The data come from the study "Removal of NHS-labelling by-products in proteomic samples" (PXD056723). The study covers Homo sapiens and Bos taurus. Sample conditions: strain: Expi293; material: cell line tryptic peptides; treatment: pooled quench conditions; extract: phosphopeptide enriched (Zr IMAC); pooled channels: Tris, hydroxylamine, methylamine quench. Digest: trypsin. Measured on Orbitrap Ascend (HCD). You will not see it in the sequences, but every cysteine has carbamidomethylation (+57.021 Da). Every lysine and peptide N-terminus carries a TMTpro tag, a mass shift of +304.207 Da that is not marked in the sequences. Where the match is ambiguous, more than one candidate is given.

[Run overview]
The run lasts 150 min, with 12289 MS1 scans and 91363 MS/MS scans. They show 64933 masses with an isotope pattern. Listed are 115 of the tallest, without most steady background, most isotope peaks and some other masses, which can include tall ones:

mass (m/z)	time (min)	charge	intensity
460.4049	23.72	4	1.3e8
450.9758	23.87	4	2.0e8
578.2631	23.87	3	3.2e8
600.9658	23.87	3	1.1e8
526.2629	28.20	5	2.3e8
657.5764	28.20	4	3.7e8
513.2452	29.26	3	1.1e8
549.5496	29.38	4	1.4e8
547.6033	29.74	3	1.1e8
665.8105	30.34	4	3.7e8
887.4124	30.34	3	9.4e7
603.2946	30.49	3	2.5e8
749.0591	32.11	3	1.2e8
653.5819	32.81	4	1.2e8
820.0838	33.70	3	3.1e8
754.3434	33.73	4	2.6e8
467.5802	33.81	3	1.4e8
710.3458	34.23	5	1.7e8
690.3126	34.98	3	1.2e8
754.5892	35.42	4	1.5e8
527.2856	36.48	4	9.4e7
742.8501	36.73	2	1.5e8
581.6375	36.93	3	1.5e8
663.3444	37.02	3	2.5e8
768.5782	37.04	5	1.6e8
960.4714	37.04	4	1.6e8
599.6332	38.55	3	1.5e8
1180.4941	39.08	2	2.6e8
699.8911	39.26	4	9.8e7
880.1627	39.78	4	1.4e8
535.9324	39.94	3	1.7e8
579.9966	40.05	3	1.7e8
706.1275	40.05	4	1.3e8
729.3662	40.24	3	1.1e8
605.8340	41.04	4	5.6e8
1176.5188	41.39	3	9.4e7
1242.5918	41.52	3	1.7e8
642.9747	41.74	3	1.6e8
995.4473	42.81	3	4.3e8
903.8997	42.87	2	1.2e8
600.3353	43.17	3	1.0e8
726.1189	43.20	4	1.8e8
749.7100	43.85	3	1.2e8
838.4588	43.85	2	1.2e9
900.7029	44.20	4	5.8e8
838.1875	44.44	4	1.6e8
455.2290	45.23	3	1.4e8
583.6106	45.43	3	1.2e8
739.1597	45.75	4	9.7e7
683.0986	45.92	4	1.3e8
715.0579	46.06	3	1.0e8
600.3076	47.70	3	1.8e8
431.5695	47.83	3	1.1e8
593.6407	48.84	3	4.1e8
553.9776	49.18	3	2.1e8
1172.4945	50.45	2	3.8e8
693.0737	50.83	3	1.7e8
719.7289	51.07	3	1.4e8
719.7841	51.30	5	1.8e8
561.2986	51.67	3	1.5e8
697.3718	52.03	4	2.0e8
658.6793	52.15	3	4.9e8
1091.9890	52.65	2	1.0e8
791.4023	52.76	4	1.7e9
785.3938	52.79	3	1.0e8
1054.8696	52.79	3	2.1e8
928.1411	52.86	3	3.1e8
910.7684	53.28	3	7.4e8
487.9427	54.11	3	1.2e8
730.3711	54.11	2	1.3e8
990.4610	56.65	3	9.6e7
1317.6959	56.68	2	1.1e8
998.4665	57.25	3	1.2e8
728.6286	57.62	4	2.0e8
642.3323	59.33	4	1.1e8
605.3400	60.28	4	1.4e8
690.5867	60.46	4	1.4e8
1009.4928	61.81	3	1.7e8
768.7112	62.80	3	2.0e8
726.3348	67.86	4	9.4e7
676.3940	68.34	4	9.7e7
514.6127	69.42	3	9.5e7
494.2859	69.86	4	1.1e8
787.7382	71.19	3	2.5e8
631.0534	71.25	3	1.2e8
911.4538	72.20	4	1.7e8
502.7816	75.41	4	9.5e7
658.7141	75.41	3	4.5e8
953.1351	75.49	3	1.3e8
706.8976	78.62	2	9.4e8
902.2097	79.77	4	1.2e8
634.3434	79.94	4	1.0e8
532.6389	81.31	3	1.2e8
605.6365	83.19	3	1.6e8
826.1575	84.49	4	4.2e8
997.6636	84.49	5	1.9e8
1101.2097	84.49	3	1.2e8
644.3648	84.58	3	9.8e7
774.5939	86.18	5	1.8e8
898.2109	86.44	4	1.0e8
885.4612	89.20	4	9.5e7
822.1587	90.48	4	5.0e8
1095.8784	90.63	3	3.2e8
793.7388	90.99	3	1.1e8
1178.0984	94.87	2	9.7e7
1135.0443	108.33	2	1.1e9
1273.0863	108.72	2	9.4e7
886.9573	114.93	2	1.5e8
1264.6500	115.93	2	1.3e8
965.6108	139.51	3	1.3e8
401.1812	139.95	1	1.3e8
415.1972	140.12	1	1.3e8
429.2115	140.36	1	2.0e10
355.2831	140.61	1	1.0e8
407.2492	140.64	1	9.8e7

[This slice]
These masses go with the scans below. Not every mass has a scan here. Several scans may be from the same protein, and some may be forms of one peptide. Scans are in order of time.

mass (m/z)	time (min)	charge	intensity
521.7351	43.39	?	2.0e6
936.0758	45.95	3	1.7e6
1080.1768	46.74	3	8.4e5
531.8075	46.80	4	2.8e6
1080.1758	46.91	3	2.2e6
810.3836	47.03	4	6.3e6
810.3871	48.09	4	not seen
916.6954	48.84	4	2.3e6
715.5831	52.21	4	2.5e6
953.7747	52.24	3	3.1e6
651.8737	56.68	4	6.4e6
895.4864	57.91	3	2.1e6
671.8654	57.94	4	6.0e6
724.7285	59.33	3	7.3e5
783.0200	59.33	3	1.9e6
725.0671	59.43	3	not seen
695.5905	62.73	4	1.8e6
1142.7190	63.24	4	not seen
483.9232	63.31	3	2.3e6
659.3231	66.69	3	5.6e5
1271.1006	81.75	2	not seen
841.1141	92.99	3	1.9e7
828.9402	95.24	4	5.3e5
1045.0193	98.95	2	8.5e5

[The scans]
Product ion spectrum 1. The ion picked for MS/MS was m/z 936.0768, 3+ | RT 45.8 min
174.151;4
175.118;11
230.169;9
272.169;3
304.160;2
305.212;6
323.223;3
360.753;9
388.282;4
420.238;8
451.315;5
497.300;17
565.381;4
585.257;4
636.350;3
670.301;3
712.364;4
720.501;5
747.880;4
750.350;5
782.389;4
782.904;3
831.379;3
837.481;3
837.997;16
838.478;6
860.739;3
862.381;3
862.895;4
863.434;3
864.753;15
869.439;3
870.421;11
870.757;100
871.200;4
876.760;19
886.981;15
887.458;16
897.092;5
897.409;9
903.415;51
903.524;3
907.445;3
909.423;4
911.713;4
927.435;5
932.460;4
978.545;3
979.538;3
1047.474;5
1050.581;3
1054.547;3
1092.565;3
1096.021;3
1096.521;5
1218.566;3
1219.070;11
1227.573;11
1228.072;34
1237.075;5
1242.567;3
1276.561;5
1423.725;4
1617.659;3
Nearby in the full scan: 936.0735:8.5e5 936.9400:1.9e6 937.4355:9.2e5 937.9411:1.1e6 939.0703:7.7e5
Interpreted peaks: y1 (175.118), y3 (720.501), y3++ (360.753), y6++ (497.300), y10 (1423.725), y10++ (712.364), y11++ (747.880), y12++ (831.379), b1 (420.238), b4 (750.350), b5 (863.434), y12-H3PO4++ (782.389), b6-H3PO4 (932.460), b7-H3PO4 (1047.474), prec-H3PO4+++ (903.415), whole tag (305.212)
Peptide matches:
  DSNELS[+79.9663]DS[+79.9663]AGEEDSADLKR - very strong, 99%

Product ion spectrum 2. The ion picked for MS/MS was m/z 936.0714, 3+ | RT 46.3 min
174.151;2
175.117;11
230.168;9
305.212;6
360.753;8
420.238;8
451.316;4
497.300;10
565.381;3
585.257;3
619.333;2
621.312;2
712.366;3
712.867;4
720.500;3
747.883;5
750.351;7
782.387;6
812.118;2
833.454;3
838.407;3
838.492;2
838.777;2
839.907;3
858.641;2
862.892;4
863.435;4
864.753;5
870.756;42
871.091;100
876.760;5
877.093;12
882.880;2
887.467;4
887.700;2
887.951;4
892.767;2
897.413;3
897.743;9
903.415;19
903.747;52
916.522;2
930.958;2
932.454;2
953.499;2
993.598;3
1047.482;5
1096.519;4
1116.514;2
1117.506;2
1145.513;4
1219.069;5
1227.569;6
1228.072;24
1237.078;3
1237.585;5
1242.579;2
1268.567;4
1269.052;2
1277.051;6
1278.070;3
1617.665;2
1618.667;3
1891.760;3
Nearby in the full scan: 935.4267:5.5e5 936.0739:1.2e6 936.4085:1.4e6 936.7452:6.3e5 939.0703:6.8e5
Same precursor as scan 1 and at about the same time. The peaks in common include scan 1's b4, b5, y1, y3, y3++, y6++, y10++ and y11++.
Interpreted peaks: y1 (175.117), y3 (720.500), y3++ (360.753), y6 (993.598), y6++ (497.300), y8++ (619.333), y10++ (712.366), y11++ (747.883), b1 (420.238), b3 (621.312), b4 (750.351), b5 (863.435), y12-H3PO4++ (782.387), y13-H3PO4++ (839.907), b6-H3PO4 (932.454), b7-H3PO4 (1047.482), prec-H3PO4+++ (903.415), whole tag (305.212), y10++ M+1 (712.867), prec-H3PO4+++ M+1 (903.747)
Peptide matches:
  DSNELS[+79.9663]DS[+79.9663]AGEEDSADLKR - very strong, 99%

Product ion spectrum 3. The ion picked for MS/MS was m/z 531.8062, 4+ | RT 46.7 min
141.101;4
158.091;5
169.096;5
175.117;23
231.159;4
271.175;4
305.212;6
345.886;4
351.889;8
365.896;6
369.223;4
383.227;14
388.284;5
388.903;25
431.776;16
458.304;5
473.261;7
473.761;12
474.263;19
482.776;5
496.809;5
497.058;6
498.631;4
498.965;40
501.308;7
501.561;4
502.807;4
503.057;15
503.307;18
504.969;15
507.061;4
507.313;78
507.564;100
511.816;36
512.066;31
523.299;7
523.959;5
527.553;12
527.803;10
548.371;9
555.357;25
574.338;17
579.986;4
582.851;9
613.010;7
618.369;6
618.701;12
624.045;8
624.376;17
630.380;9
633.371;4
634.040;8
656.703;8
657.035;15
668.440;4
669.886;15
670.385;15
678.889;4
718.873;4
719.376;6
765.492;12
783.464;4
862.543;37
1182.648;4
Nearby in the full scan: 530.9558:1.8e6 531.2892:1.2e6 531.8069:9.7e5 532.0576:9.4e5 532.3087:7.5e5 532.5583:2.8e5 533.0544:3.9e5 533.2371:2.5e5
Interpreted peaks: y1 (175.117), y4 (458.304), y5 (555.357), y6 (668.440), y7 (765.492), y8 (862.543), y8++ (431.776), b1++ (231.159), b6+++ (365.896), b10+++ (523.959), b12+++ (579.986), b13+++ (613.010), y1-NH3 (158.091), y2-NH3 (271.175), y14-H3PO4++ (783.464), b7-H3PO4++ (582.851), prec-H3PO4++++ (507.313), prec-NH3++++ (527.553), whole tag (305.212), prec-H3PO4++++ M+1 (507.564), prec-NH3++++ M+1 (527.803)
Peptide matches:
  RPQRPRS[+79.9663]PPLPAVIR - very strong, 99%

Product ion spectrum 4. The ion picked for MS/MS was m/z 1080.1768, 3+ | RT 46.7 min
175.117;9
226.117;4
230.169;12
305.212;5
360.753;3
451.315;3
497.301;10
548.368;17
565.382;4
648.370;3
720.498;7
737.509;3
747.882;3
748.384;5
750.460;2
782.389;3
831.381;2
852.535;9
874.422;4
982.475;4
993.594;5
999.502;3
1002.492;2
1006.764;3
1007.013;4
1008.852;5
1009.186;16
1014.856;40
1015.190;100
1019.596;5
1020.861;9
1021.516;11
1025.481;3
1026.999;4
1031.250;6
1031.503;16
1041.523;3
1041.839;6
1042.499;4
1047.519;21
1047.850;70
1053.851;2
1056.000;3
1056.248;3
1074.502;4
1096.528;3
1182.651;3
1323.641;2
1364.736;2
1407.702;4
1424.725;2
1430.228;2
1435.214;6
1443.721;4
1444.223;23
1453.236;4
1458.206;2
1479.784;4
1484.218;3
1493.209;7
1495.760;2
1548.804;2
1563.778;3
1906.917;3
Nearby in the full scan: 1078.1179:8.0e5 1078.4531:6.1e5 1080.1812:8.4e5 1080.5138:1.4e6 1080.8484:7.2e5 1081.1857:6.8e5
Compared with scan 1, this peptide measures about 432.30 Da heavier. Recurring here: that scan's y1, y3, y3++, y6++, y11++ and y12++. Moved by the same mass: that scan's b1 to 852.535 (b2 here), b4 to 1182.651 (b5 here).
Interpreted peaks: y1 (175.117), y3 (720.498), y3++ (360.753), y6 (993.594), y6++ (497.301), y11++ (747.882), y12++ (831.381), b1 (737.509), b2 (852.535), b5 (1182.651), b6++ (648.370), y12-H3PO4 (1563.778), y12-H3PO4++ (782.389), b8-H3PO4 (1479.784), prec-H3PO4+++ (1047.519), prec-NH3+++ (1074.502), whole tag (305.212), prec-H3PO4+++ M+1 (1047.850)
Peptide matches:
  KDSNELS[+79.9663]DS[+79.9663]AGEEDSADLKR - strong, 90%

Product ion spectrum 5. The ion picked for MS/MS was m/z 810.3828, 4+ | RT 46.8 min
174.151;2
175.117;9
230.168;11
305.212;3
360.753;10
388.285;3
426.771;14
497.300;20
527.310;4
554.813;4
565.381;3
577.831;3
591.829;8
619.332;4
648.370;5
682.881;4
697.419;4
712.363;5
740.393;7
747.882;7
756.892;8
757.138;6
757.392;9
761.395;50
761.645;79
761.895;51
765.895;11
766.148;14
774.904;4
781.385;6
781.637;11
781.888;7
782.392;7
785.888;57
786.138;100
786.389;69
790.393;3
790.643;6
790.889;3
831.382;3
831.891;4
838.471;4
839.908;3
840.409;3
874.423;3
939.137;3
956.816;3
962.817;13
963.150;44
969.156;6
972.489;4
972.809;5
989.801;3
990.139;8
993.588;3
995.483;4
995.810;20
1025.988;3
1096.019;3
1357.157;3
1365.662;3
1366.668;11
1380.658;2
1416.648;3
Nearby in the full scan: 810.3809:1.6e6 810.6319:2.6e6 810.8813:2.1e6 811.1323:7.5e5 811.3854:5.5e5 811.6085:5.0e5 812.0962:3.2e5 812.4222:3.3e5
The same neutral mass as scan 4, at another charge and at about the same time. Recurring here: scan 4's b6++, y1, y3++, y6, y6++, y11++ and y12++.
Interpreted peaks: y1 (175.117), y3++ (360.753), y6 (993.588), y6++ (497.300), y7++ (554.813), y8++ (619.332), y10++ (712.363), y11++ (747.882), y12++ (831.382), b2++ (426.771), b4++ (527.310), b5++ (591.829), b6++ (648.370), y12-H3PO4++ (782.392), y13-H3PO4++ (839.908), b7-H3PO4++ (682.881), b8-H3PO4++ (740.393), prec-H3PO4++++ (785.888), whole tag (305.212), prec-H3PO4++++ M+1 (786.138), prec-H3PO4++++ M+2 (786.389), y12++ M+1 (831.891), y13-H3PO4++ M+1 (840.409)
Peptide matches:
  KDSNELS[+79.9663]DS[+79.9663]AGEEDSADLKR - very strong, 99%

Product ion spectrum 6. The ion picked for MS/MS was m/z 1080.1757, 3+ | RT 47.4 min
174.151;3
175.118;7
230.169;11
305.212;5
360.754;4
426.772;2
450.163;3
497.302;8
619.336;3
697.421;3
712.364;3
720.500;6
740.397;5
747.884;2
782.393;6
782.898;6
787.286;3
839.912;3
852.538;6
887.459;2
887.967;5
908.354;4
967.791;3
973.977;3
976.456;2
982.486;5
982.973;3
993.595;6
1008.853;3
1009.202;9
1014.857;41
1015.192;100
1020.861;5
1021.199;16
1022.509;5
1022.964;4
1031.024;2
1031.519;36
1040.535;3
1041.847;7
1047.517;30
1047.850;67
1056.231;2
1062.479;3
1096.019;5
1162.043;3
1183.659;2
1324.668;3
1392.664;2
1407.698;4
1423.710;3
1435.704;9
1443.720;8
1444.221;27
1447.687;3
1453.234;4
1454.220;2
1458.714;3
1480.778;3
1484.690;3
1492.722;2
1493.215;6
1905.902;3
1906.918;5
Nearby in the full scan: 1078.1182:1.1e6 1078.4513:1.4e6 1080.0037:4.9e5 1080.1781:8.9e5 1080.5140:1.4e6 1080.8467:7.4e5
Same neutral mass as scan 5, at another charge. A modification may sit on another residue here, which would move the fragments between the two sites. The peaks in common include that scan's b2++, y1, y3++, y6, y6++, y8++, y10++ and y11++.
Interpreted peaks: y1 (175.118), y3 (720.500), y3++ (360.754), y6 (993.595), y6++ (497.302), y8++ (619.336), y10++ (712.364), y11++ (747.884), b2 (852.538), b2++ (426.772), y12-H3PO4++ (782.393), y13-H3PO4++ (839.912), b8-H3PO4++ (740.397), prec-H3PO4+++ (1047.517), whole tag (305.212), y12-H3PO4++ M+1 (782.898), prec-H3PO4+++ M+1 (1047.850)
Peptide matches:
  KDS[+79.9663]NELSDS[+79.9663]AGEEDSADLKR - weak, 60%
  KDSNELS[+79.9663]DS[+79.9663]AGEEDSADLKR - very weak, 30%

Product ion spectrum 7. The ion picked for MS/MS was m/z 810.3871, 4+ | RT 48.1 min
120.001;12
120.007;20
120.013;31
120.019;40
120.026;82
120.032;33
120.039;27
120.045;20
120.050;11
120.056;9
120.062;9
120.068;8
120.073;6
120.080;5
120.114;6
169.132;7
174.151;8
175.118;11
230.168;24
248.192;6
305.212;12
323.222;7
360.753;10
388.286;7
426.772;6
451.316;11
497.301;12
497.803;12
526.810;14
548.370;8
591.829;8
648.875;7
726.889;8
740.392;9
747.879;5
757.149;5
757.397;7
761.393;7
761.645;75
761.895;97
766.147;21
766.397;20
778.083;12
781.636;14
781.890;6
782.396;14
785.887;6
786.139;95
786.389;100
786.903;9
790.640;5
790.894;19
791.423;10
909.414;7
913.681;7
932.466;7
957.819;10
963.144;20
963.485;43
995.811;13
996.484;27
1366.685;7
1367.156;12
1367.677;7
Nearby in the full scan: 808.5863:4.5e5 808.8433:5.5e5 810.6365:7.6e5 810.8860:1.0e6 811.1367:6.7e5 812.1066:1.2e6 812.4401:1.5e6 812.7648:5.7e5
Same neutral mass as scan 4, in a different charge state. The peaks in common include that scan's y1, y3++, y6++ and y11++.
Interpreted peaks: y1 (175.118), y3++ (360.753), y6++ (497.301), y11++ (747.879), b2++ (426.772), b5++ (591.829), y12-H3PO4++ (782.396), b8-H3PO4++ (740.392), prec-H3PO4++++ (785.887), whole tag (305.212), y6++ M+1 (497.803)
Peptide matches:
  KDSNELS[+79.9663]DS[+79.9663]AGEEDSADLKR - moderate, 80%
  KDS[+79.9663]NELSDS[+79.9663]AGEEDSADLKR - very weak, 10%

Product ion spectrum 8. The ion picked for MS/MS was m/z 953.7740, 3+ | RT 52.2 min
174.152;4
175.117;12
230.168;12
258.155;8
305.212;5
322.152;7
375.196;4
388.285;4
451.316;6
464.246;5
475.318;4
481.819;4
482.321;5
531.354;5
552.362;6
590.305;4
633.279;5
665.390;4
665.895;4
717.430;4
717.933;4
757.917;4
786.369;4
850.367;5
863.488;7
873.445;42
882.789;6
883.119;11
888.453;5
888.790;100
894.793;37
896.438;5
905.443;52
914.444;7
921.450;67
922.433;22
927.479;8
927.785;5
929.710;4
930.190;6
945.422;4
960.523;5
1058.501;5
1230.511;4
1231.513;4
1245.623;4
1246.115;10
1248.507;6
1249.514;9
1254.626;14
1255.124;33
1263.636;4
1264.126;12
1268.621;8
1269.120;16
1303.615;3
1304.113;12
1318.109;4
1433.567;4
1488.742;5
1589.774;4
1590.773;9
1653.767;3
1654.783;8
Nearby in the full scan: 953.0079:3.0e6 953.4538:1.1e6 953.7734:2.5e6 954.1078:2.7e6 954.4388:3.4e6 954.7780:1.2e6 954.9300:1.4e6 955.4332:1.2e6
Interpreted peaks: y1 (175.117), y3 (375.196), y5 (633.279), y10 (1248.507), b6++ (665.390), y10-H2O (1230.511), b3-H3PO4++ (481.819), b4-H3PO4++ (531.354), whole tag (305.212), b6++ M+1 (665.895), y10-H2O M+1 (1231.513), y10 M+1 (1249.514)
Peptide matches:
  KRS[+79.9663]VAVS[+79.9663]DEEEVEEEAER - strong, 90%

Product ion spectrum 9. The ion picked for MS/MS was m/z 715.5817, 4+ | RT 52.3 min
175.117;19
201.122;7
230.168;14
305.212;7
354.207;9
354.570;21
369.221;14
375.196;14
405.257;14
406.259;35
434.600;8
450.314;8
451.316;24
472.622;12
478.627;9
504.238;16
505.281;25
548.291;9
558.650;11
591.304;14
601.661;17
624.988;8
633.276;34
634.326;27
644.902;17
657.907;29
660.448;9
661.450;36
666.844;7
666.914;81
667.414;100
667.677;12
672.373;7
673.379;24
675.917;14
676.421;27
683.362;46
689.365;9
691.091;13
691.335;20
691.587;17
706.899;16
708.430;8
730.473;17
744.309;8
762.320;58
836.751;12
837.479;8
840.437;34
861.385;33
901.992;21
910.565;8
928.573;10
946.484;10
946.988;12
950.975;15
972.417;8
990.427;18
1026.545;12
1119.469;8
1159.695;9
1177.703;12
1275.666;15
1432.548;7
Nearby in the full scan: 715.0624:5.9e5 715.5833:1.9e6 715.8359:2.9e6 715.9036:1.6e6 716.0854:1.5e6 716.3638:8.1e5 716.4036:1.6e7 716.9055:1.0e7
Same neutral mass as scan 8, at another charge and at about the same time. Shared peaks include scan 8's y1, y3 and y5.
Interpreted peaks: y1 (175.117), y3 (375.196), y4 (504.238), y5 (633.276), y6 (762.320), y7 (861.385), y8 (990.427), y9 (1119.469), b3+++ (354.207), y6-H2O (744.309), y8-H2O (972.417), y12-H3PO4 (1432.548), b11-H3PO4++ (950.975), prec-H3PO4++++ (691.091), whole tag (305.212)
Peptide matches:
  KRS[+79.9663]VAVS[+79.9663]DEEEVEEEAER - very strong, 99%

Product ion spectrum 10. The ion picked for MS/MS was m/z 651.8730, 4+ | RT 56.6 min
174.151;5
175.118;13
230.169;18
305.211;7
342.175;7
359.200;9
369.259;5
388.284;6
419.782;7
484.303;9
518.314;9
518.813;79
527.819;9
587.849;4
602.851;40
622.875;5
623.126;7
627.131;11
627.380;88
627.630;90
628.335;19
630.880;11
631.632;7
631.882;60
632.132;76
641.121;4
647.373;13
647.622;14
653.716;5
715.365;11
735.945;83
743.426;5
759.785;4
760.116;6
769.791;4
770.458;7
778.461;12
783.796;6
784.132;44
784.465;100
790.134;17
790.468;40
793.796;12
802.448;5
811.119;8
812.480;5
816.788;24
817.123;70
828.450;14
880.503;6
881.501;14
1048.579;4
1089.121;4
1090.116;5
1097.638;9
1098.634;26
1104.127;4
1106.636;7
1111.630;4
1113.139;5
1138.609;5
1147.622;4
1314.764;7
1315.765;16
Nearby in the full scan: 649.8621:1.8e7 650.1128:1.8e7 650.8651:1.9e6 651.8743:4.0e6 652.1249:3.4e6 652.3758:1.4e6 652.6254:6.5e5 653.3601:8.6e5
Interpreted peaks: y1 (175.118), y3 (359.200), y6 (628.335), y7 (715.365), y8 (828.450), y9++ (630.880), y11++ (735.945), b1++ (369.259), b2++ (419.782), b3++ (484.303), y3-NH3 (342.175), y12-H3PO4++ (770.458), b4-H3PO4++ (518.813), b7-NH3++ (880.503), prec-H3PO4++++ (627.380), prec-H2O++++ (647.373), prec-NH3++++ (647.622), whole tag (305.211), prec-H3PO4++++ M+1 (627.630)
Peptide matches:
  KTES[+79.9663]PIKLSPATPSR - very strong, 99%

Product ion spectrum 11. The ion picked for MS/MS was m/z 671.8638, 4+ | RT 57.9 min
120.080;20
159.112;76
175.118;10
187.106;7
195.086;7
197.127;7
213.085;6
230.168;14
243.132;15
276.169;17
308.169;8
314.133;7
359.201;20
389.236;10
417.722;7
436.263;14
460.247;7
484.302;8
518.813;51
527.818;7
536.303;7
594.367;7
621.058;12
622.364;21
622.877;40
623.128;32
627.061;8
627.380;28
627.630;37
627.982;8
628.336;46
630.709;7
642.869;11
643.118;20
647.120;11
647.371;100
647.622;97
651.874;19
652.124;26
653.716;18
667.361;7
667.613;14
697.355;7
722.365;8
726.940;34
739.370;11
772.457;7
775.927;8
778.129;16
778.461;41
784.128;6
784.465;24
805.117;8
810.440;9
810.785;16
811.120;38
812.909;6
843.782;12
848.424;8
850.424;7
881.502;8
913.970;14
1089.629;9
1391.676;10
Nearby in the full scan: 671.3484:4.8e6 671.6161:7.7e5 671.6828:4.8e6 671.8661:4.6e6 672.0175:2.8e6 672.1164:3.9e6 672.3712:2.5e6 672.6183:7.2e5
Relative to scan 10, the neutral mass is about 79.96 Da heavier. Shared peaks include that scan's b3++, y1, y3 and y6. Moved by the same mass, divided by the ion's charge: scan 10's y11++ to 775.927.
Interpreted peaks: y1 (175.118), y3 (359.201), y4 (460.247), y6 (628.336), y11++ (775.927), b3++ (484.302), b8+++ (630.709), y7-H3PO4 (697.355), y8-H3PO4 (810.440), y11-H3PO4++ (726.940), y12-H2O++ (850.424), b4-H3PO4++ (518.813), prec-H3PO4++++ (647.371), prec-H2O++++ (667.361), prec-NH3++++ (667.613), prec-H3PO4++++ M+1 (647.622)
Peptide matches:
  KTES[+79.9663]PIKLS[+79.9663]PATPSR - very strong, 99%

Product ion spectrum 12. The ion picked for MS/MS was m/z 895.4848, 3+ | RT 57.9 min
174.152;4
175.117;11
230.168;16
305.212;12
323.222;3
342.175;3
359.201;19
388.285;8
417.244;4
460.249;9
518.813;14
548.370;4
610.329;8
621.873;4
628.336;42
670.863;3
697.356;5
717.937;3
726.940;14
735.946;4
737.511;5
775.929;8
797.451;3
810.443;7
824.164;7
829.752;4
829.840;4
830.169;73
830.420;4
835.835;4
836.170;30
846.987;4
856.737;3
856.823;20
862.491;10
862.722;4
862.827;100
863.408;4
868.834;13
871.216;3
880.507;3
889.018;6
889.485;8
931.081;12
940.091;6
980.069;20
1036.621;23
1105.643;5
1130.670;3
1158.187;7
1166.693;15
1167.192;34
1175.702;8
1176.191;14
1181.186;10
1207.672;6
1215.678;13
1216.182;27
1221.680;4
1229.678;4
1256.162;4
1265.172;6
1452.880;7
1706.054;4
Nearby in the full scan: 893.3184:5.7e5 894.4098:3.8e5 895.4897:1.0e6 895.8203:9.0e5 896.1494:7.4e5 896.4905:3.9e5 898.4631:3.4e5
Same neutral mass as scan 11, at another charge and at about the same time. Recurring here: that scan's y1, y3, y4, y6 and y11++.
Interpreted peaks: y1 (175.117), y3 (359.201), y4 (460.249), y6 (628.336), y9++ (670.863), y11++ (775.929), b1 (737.511), b7++ (889.018), y3-NH3 (342.175), y6-H2O (610.329), y7-H3PO4 (697.356), y8-H3PO4 (810.443), y9-H3PO4++ (621.873), y11-H3PO4 (1452.880), y11-H3PO4++ (726.940), b4-H3PO4 (1036.621), b4-H3PO4++ (518.813), b7-NH3++ (880.507), b9-H3PO4++ (980.069), prec-H3PO4+++ (862.827), prec-H2O+++ (889.485), whole tag (305.212)
Peptide matches:
  KTES[+79.9663]PIKLS[+79.9663]PATPSR - very strong, 98%

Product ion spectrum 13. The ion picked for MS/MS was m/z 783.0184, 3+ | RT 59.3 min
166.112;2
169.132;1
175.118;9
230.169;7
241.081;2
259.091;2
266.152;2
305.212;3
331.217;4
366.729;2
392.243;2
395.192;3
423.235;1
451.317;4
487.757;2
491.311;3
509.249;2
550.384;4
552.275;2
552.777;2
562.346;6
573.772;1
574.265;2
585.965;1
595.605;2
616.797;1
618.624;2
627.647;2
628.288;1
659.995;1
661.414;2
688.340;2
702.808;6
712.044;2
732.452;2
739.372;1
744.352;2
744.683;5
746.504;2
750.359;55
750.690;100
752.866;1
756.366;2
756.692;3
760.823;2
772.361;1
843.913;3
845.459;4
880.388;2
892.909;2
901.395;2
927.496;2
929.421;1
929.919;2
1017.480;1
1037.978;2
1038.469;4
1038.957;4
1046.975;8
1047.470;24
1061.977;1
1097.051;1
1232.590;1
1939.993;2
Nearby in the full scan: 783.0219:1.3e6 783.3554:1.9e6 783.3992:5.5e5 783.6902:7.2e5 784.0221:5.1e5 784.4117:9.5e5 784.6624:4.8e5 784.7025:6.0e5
Interpreted peaks: y1 (175.118), y2 (331.217), y2++ (166.112), y4++ (266.152), y6++ (395.192), y8 (1017.480), y8++ (509.249), y9++ (573.772), y11++ (702.808), b1 (392.243), b2 (491.311), b3 (562.346), b4 (661.414), y7-NH3 (901.395), y16-H3PO4++ (929.421), b6-H3PO4 (845.459), b9-H3PO4 (1232.590), b16-H3PO4++ (1037.978), prec-H3PO4+++ (750.359), whole tag (305.212), prec-H3PO4+++ M+1 (750.690), y16-H3PO4++ M+1 (929.919)
Peptide matches:
  SVAVS[+79.9663]DEEEVEEEAERR - very strong, 99%

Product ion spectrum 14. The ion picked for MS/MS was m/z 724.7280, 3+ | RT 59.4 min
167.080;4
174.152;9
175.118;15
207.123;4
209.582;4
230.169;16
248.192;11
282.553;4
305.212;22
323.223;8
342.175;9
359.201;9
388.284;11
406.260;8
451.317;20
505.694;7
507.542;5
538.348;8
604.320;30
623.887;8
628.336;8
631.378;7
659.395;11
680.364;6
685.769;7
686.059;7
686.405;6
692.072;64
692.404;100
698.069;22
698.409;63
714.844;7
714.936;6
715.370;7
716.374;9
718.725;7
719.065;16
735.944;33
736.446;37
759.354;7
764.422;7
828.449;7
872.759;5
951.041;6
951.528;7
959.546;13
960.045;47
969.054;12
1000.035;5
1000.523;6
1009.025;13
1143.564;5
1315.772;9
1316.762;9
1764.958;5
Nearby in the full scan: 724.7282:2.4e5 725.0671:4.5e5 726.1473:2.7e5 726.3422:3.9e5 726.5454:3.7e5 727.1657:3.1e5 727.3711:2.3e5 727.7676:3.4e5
Against scan 10, this peptide measures about 432.30 Da lighter. Shared peaks include scan 10's y1, y3, y6, y7, y8 and y11++.
Interpreted peaks: y1 (175.118), y3 (359.201), y6 (628.336), y7 (715.370), y8 (828.449), y11++ (735.944), b1 (406.260), y3-NH3 (342.175), b3-H3PO4 (604.320), b6-H3PO4++ (623.887), prec-H3PO4+++ (692.072), prec-H2O+++ (718.725), whole tag (305.212), prec-H3PO4+++ M+1 (692.404), prec-H2O+++ M+1 (719.065), y11++ M+1 (736.446)
Peptide matches:
  TES[+79.9663]PIKLSPATPSR - very strong, 98%

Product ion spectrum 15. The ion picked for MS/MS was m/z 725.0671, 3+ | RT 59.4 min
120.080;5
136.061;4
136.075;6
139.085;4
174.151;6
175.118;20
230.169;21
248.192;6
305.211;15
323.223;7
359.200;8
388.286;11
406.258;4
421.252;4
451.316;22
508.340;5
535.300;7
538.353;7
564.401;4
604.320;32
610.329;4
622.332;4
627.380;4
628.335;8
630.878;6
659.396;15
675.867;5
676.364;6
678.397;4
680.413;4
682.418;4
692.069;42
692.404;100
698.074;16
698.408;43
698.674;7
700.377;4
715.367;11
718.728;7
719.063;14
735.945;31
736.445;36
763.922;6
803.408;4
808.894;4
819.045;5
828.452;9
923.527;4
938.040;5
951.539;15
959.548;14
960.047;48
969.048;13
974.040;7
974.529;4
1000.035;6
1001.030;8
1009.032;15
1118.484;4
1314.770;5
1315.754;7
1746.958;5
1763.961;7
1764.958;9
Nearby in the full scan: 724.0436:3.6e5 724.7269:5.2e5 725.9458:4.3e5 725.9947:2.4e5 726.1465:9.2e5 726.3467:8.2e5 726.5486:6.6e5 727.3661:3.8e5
Interpreted peaks: y1 (175.118), y3 (359.200), y6 (628.335), y7 (715.367), y8 (828.452), y9++ (630.878), y11++ (735.945), b1 (406.258), b2 (535.300), y6-H2O (610.329), b3-H3PO4 (604.320), b8-H2O++ (763.922), prec-H3PO4+++ (692.069), prec-H2O+++ (718.728), whole tag (305.211), prec-H3PO4+++ M+1 (692.404), prec-H2O+++ M+1 (719.063), y11++ M+1 (736.445)
Peptide matches:
  TES[+79.9663]PIKLSPATPSR isolated at M+1 - very strong, 98%

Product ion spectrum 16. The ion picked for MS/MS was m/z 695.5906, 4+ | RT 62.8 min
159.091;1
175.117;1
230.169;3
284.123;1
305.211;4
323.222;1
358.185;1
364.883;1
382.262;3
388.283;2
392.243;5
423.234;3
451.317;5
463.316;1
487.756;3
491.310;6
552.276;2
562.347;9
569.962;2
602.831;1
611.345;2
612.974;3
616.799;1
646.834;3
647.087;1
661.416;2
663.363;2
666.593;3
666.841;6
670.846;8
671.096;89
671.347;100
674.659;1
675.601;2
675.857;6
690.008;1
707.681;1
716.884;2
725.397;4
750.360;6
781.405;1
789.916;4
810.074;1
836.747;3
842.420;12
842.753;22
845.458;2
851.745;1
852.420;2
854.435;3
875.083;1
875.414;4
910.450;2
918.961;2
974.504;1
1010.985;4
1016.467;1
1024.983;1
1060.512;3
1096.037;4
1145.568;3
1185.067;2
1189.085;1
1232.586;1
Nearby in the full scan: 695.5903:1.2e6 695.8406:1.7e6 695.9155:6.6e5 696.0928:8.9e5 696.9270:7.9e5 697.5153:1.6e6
Against scan 13, this peptide measures about 432.30 Da heavier. Recurring here: that scan's b1, b2, b3 and b4. Moved by the same mass, divided by the ion's charge: scan 13's y2++ to 382.262 (y3++ here), y6++ to 611.345 (y7++ here), y8++ to 725.397 (y9++ here), y9++ to 789.916 (y10++ here), y11++ to 918.961 (y12++ here).
Interpreted peaks: y1 (451.317), y3++ (382.262), y6+++ (364.883), y7++ (611.345), y8++ (675.857), y9++ (725.397), y10++ (789.916), y11++ (854.435), y11+++ (569.962), y12++ (918.961), y12+++ (612.974), b1 (392.243), b2 (491.310), b3 (562.347), b4 (661.416), y7-NH3++ (602.831), y9-NH3++ (716.884), y10-NH3++ (781.405), y12-NH3++ (910.450), y14-H3PO4++ (1010.985), y15-H3PO4++ (1060.512), y16-H3PO4++ (1096.037), y17-H3PO4++ (1145.568), b6-H3PO4 (845.458), b7-H3PO4 (974.504), b9-H3PO4 (1232.586), a2 (463.316), prec-H3PO4++++ (671.096), whole tag (305.211), prec-H3PO4++++ M+1 (671.347)
Peptide matches:
  SVAVS[+79.9663]DEEEVEEEAERRK - very strong, 99%

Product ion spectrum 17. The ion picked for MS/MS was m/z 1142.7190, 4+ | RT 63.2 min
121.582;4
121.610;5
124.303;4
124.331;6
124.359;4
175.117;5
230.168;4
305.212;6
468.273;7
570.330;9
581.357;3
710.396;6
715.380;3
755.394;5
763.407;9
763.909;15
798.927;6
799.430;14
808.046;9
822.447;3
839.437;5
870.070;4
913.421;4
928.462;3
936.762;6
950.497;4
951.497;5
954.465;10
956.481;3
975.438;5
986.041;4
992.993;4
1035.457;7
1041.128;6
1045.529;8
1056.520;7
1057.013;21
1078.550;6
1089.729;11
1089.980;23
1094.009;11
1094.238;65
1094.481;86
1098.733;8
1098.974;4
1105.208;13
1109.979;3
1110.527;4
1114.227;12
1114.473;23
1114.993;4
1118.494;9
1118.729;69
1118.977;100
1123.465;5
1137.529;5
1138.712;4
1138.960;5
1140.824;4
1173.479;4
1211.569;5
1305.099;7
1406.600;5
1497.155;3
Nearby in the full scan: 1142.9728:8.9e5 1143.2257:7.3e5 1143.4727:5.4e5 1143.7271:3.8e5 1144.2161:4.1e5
Interpreted peaks: y1 (175.117), y6 (570.330), y10 (950.497), y16++ (763.407), y17++ (798.927), y22++ (1056.520), b1 (468.273), b2 (581.357), b3 (710.396), b4 (839.437), b5 (954.465), b7-H3PO4 (1137.529), whole tag (305.212), y16++ M+1 (763.909), y10 M+1 (951.497)
Peptide matches:
  YLEEDNS[+79.9663]DES[+79.9663]DAEGEHGDGAEEEAPPAGPRPGPEPAGLGR - strong, 90%

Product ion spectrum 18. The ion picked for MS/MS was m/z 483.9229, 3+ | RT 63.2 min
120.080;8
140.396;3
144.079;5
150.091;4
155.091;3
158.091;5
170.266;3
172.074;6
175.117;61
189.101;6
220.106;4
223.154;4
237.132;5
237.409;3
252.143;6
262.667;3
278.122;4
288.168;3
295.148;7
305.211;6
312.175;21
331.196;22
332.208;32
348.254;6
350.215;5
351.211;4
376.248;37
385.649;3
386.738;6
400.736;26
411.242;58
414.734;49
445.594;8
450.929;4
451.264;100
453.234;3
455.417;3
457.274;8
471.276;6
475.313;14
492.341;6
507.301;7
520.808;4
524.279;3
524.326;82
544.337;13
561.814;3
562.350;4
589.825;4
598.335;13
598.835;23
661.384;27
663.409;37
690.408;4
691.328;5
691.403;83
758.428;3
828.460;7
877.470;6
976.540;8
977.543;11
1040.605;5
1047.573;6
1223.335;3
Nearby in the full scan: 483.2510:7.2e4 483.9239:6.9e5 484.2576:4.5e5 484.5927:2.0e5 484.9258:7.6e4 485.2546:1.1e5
Interpreted peaks: y1 (175.117), y2 (312.175), y3 (411.242), y4 (524.326), y4++ (262.667), y5 (661.384), y5++ (331.196), b1 (376.248), b2 (475.313), y1-NH3 (158.091), y2-NH3 (295.148), y4-NH3 (507.301), y7-H3PO4 (877.470), y8-H3PO4 (976.540), b3-H3PO4 (544.337), b4-H3PO4 (691.403), b5-H3PO4 (828.460), b5-H3PO4++ (414.734), b6-H3PO4++ (471.276), b7-H3PO4 (1040.605), b7-H3PO4++ (520.808), a1 (348.254), prec-H3PO4+++ (451.264), internal VH (237.132), internal HLV (350.215), imm. F (120.080), whole tag (305.211)
Peptide matches:
  AVS[+79.9663]FHLVHR - very strong, 99%

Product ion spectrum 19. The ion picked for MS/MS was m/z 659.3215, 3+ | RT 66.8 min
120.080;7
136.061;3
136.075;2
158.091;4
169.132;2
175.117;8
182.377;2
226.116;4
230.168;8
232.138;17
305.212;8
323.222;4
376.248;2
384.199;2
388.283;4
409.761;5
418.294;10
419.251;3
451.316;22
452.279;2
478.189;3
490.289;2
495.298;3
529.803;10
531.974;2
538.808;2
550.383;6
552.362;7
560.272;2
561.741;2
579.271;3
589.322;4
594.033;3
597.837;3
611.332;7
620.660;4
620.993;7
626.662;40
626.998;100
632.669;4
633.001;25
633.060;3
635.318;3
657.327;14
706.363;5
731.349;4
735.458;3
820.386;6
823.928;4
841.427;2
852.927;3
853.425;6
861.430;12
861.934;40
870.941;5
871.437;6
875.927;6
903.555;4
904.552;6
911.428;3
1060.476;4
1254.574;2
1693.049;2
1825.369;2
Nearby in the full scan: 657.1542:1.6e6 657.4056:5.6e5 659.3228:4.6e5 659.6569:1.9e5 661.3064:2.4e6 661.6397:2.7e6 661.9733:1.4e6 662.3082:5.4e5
Interpreted peaks: y1 (175.117), y2 (232.138), y6 (560.272), y7 (657.327), y8 (820.386), b1 (418.294), b4++ (409.761), y1-NH3 (158.091), y11-H3PO4 (1060.476), b7-H3PO4++ (529.803), b8-H3PO4++ (611.332), b13-H3PO4++ (823.928), prec-H3PO4+++ (626.662), internal PGA (226.116), imm. F (120.080), imm. Y (136.075), whole tag (305.212)
Peptide matches:
  LPFRGNS[+79.9663]YPGAAEGR - very strong, 99%

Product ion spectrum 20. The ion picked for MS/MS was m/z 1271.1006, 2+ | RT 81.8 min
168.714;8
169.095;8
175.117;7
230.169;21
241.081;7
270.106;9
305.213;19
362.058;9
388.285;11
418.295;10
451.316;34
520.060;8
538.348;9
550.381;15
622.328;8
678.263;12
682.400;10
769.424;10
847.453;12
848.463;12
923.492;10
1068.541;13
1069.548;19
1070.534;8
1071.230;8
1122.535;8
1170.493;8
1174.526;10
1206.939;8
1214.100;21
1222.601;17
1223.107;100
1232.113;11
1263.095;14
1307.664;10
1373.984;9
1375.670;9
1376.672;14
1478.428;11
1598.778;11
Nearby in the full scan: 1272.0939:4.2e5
Interpreted peaks: y1 (451.316), y2 (538.348), y4 (682.400), y5 (769.424), y8 (1068.541), b1 (418.295), b4 (847.453), b10-H3PO4 (1375.670), whole tag (305.213), b4 M+1 (848.463), b10-H3PO4 M+1 (1376.672)
Peptide matches:
  LQWDGSSDLS[+79.9663]PSDSGSSK - weak, 45%
  LQWDGSS[+79.9663]DLSPSDSGSSK - very weak, 25%
  LQWDGS[+79.9663]SDLSPSDSGSSK - very weak, 20%

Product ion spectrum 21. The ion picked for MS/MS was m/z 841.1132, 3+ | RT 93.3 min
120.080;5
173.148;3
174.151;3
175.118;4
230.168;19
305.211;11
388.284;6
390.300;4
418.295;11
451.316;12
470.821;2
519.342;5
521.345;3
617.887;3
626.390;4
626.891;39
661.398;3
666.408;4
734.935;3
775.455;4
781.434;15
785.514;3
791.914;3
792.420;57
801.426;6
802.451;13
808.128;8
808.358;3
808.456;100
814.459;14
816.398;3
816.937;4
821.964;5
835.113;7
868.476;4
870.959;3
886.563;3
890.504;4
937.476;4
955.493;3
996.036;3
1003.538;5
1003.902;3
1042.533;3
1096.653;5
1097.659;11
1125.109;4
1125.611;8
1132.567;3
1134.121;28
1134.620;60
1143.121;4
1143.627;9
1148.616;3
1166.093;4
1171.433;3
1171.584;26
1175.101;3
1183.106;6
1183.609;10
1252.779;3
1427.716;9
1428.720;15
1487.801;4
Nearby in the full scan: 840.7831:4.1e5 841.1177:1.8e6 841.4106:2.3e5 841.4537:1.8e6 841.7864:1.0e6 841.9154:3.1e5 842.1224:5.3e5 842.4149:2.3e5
Interpreted peaks: y1 (451.316), y3++ (470.821), y4++ (521.345), y6 (1252.779), y6++ (626.891), y10++ (870.959), b1 (418.295), b2 (519.342), b3 (666.408), b4 (781.434), b6 (955.493), y6-H2O++ (617.887), y7-H3PO4++ (661.398), y8-H3PO4++ (734.935), y10-H3PO4++ (821.964), y13-H3PO4++ (1003.538), b8-H3PO4 (1171.584), a1 (390.300), prec-H3PO4+++ (808.456), prec-H2O+++ (835.113), imm. F (120.080), whole tag (305.211)
Peptide matches:
  LTFDSSFS[+79.9663]PNTGKK - very strong, 99%

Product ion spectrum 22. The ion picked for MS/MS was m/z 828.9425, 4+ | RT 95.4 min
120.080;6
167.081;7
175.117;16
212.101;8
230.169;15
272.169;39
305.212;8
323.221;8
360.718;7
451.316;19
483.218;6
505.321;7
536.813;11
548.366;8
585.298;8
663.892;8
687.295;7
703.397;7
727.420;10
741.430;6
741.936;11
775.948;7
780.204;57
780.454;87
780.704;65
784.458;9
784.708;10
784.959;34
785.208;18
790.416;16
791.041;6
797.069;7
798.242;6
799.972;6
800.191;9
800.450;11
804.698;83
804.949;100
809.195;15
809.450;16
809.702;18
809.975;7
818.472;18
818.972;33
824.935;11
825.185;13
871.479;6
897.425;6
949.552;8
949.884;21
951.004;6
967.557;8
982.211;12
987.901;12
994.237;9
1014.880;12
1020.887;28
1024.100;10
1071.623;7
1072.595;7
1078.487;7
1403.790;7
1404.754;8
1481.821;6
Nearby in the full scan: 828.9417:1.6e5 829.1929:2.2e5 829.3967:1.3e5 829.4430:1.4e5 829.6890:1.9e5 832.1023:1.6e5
Interpreted peaks: y1 (175.117), y2 (272.169), y7++ (585.298), y11++ (790.416), b4++ (360.718), b11++ (727.420), b17++ (1072.595), y7-H3PO4 (1071.623), y11-H3PO4++ (741.430), y12-H3PO4++ (824.935), b4-NH3 (703.397), b5-NH3 (800.450), b7-H2O (967.557), b13-H3PO4++ (818.472), whole tag (305.212), b13-H3PO4++ M+1 (818.972)
Peptide matches:
  TASRPAPLVQQLS[+79.9663]PSLLPNSKS[+79.9663]PR - moderate, 75%
  TASRPAPLVQQLS[+79.9663]PSLLPNS[+79.9663]KSPR - very weak, 10%
  something unlisted - very weak, 15%

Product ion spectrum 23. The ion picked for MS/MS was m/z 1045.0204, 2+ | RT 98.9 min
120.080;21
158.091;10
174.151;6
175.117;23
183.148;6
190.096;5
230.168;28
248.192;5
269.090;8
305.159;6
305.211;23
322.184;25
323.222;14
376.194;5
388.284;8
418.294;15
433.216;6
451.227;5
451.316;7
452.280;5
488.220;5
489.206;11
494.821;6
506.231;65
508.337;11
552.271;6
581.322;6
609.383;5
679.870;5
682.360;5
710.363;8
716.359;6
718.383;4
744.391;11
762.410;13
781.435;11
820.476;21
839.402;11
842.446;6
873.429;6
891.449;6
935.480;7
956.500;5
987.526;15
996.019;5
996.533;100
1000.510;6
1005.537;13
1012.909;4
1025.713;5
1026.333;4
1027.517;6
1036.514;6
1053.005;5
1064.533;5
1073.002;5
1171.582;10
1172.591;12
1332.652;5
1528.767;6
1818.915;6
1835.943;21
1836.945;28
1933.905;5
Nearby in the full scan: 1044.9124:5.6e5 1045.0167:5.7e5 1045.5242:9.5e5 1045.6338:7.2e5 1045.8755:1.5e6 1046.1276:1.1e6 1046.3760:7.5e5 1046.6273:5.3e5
Against scan 21, this peptide measures about 432.29 Da lighter. Shared peaks include scan 21's b1, b4 and y1. Shifted by that mass: scan 21's y6 to 820.476 (y5 here).
Interpreted peaks: y1 (451.316), y2 (508.337), y3 (609.383), y5 (820.476), b1 (418.294), b4 (781.435), b8-H3PO4 (1171.582), prec-NH3++ (1036.514), imm. F (120.080), whole tag (305.211), b8-H3PO4 M+1 (1172.591)
Peptide matches:
  LTFDSSFS[+79.9663]PNTGK - weak, 55%
  LTFDS[+79.9663]SFSPNTGK - very weak, 25%
  LTFDSS[+79.9663]FSPNTGK - very weak, 10%

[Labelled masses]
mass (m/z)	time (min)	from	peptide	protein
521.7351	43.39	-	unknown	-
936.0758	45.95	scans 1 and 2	DSNELS[+79.9663]DS[+79.9663]AGEEDSADLKR	MORC2
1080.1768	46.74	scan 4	KDSNELS[+79.9663]DS[+79.9663]AGEEDSADLKR	MORC2
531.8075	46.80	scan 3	RPQRPRS[+79.9663]PPLPAVIR	MORC2
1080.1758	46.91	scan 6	KDS[+79.9663]NELSDS[+79.9663]AGEEDSADLKR (site uncertain)	MORC2
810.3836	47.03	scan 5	KDSNELS[+79.9663]DS[+79.9663]AGEEDSADLKR	MORC2
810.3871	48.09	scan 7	KDSNELS[+79.9663]DS[+79.9663]AGEEDSADLKR (site uncertain)	MORC2
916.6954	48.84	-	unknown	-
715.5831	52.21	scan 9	KRS[+79.9663]VAVS[+79.9663]DEEEVEEEAER	MORC2
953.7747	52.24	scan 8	KRS[+79.9663]VAVS[+79.9663]DEEEVEEEAER	MORC2
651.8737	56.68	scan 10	KTES[+79.9663]PIKLSPATPSR	MORC2
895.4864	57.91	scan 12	KTES[+79.9663]PIKLS[+79.9663]PATPSR	MORC2
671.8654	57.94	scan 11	KTES[+79.9663]PIKLS[+79.9663]PATPSR	MORC2
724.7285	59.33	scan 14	TES[+79.9663]PIKLSPATPSR	MORC2
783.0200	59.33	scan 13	SVAVS[+79.9663]DEEEVEEEAERR	MORC2
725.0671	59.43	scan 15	TES[+79.9663]PIKLSPATPSR isolated at M+1	MORC2
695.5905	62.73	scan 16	SVAVS[+79.9663]DEEEVEEEAERRK	MORC2
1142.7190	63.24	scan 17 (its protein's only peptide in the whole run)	YLEEDNS[+79.9663]DES[+79.9663]DAEGEHGDGAEEEAPPAGPRPGPEPAGLGR	UNC93B1 (rests on one peptide)
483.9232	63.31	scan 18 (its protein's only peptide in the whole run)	AVS[+79.9663]FHLVHR	LTV1 (rests on one peptide)
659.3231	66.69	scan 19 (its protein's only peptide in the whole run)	LPFRGNS[+79.9663]YPGAAEGR	ZNF629 (rests on one peptide)
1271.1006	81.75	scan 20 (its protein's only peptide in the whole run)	LQWDGSSDLS[+79.9663]PSDSGSSK (site uncertain)	ATXN7L3 (rests on one peptide)
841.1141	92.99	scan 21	LTFDSSFS[+79.9663]PNTGKK	VDAC1
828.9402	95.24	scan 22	TASRPAPLVQQLS[+79.9663]PSLLPNSKS[+79.9663]PR (site uncertain)	MORC2
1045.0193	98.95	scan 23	LTFDSSFS[+79.9663]PNTGK (site uncertain)	VDAC1

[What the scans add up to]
- Scans 1, 2, 3, 4, 5, 6, 7, 8, 9, 10, 11, 12, 13, 14, 15, 16 and 22: 9 peptides of ATPase MORC2 (MORC2, Q9Y6X9). These scans cover residues 609-623, 684-707, 722-756 and 771-790 of its 1032 residues.
- Scans 21 and 23: 2 peptides of Non-selective voltage-gated ion channel VDAC1 (VDAC1, P21796). These scans cover residues 97-110 of its 283 residues.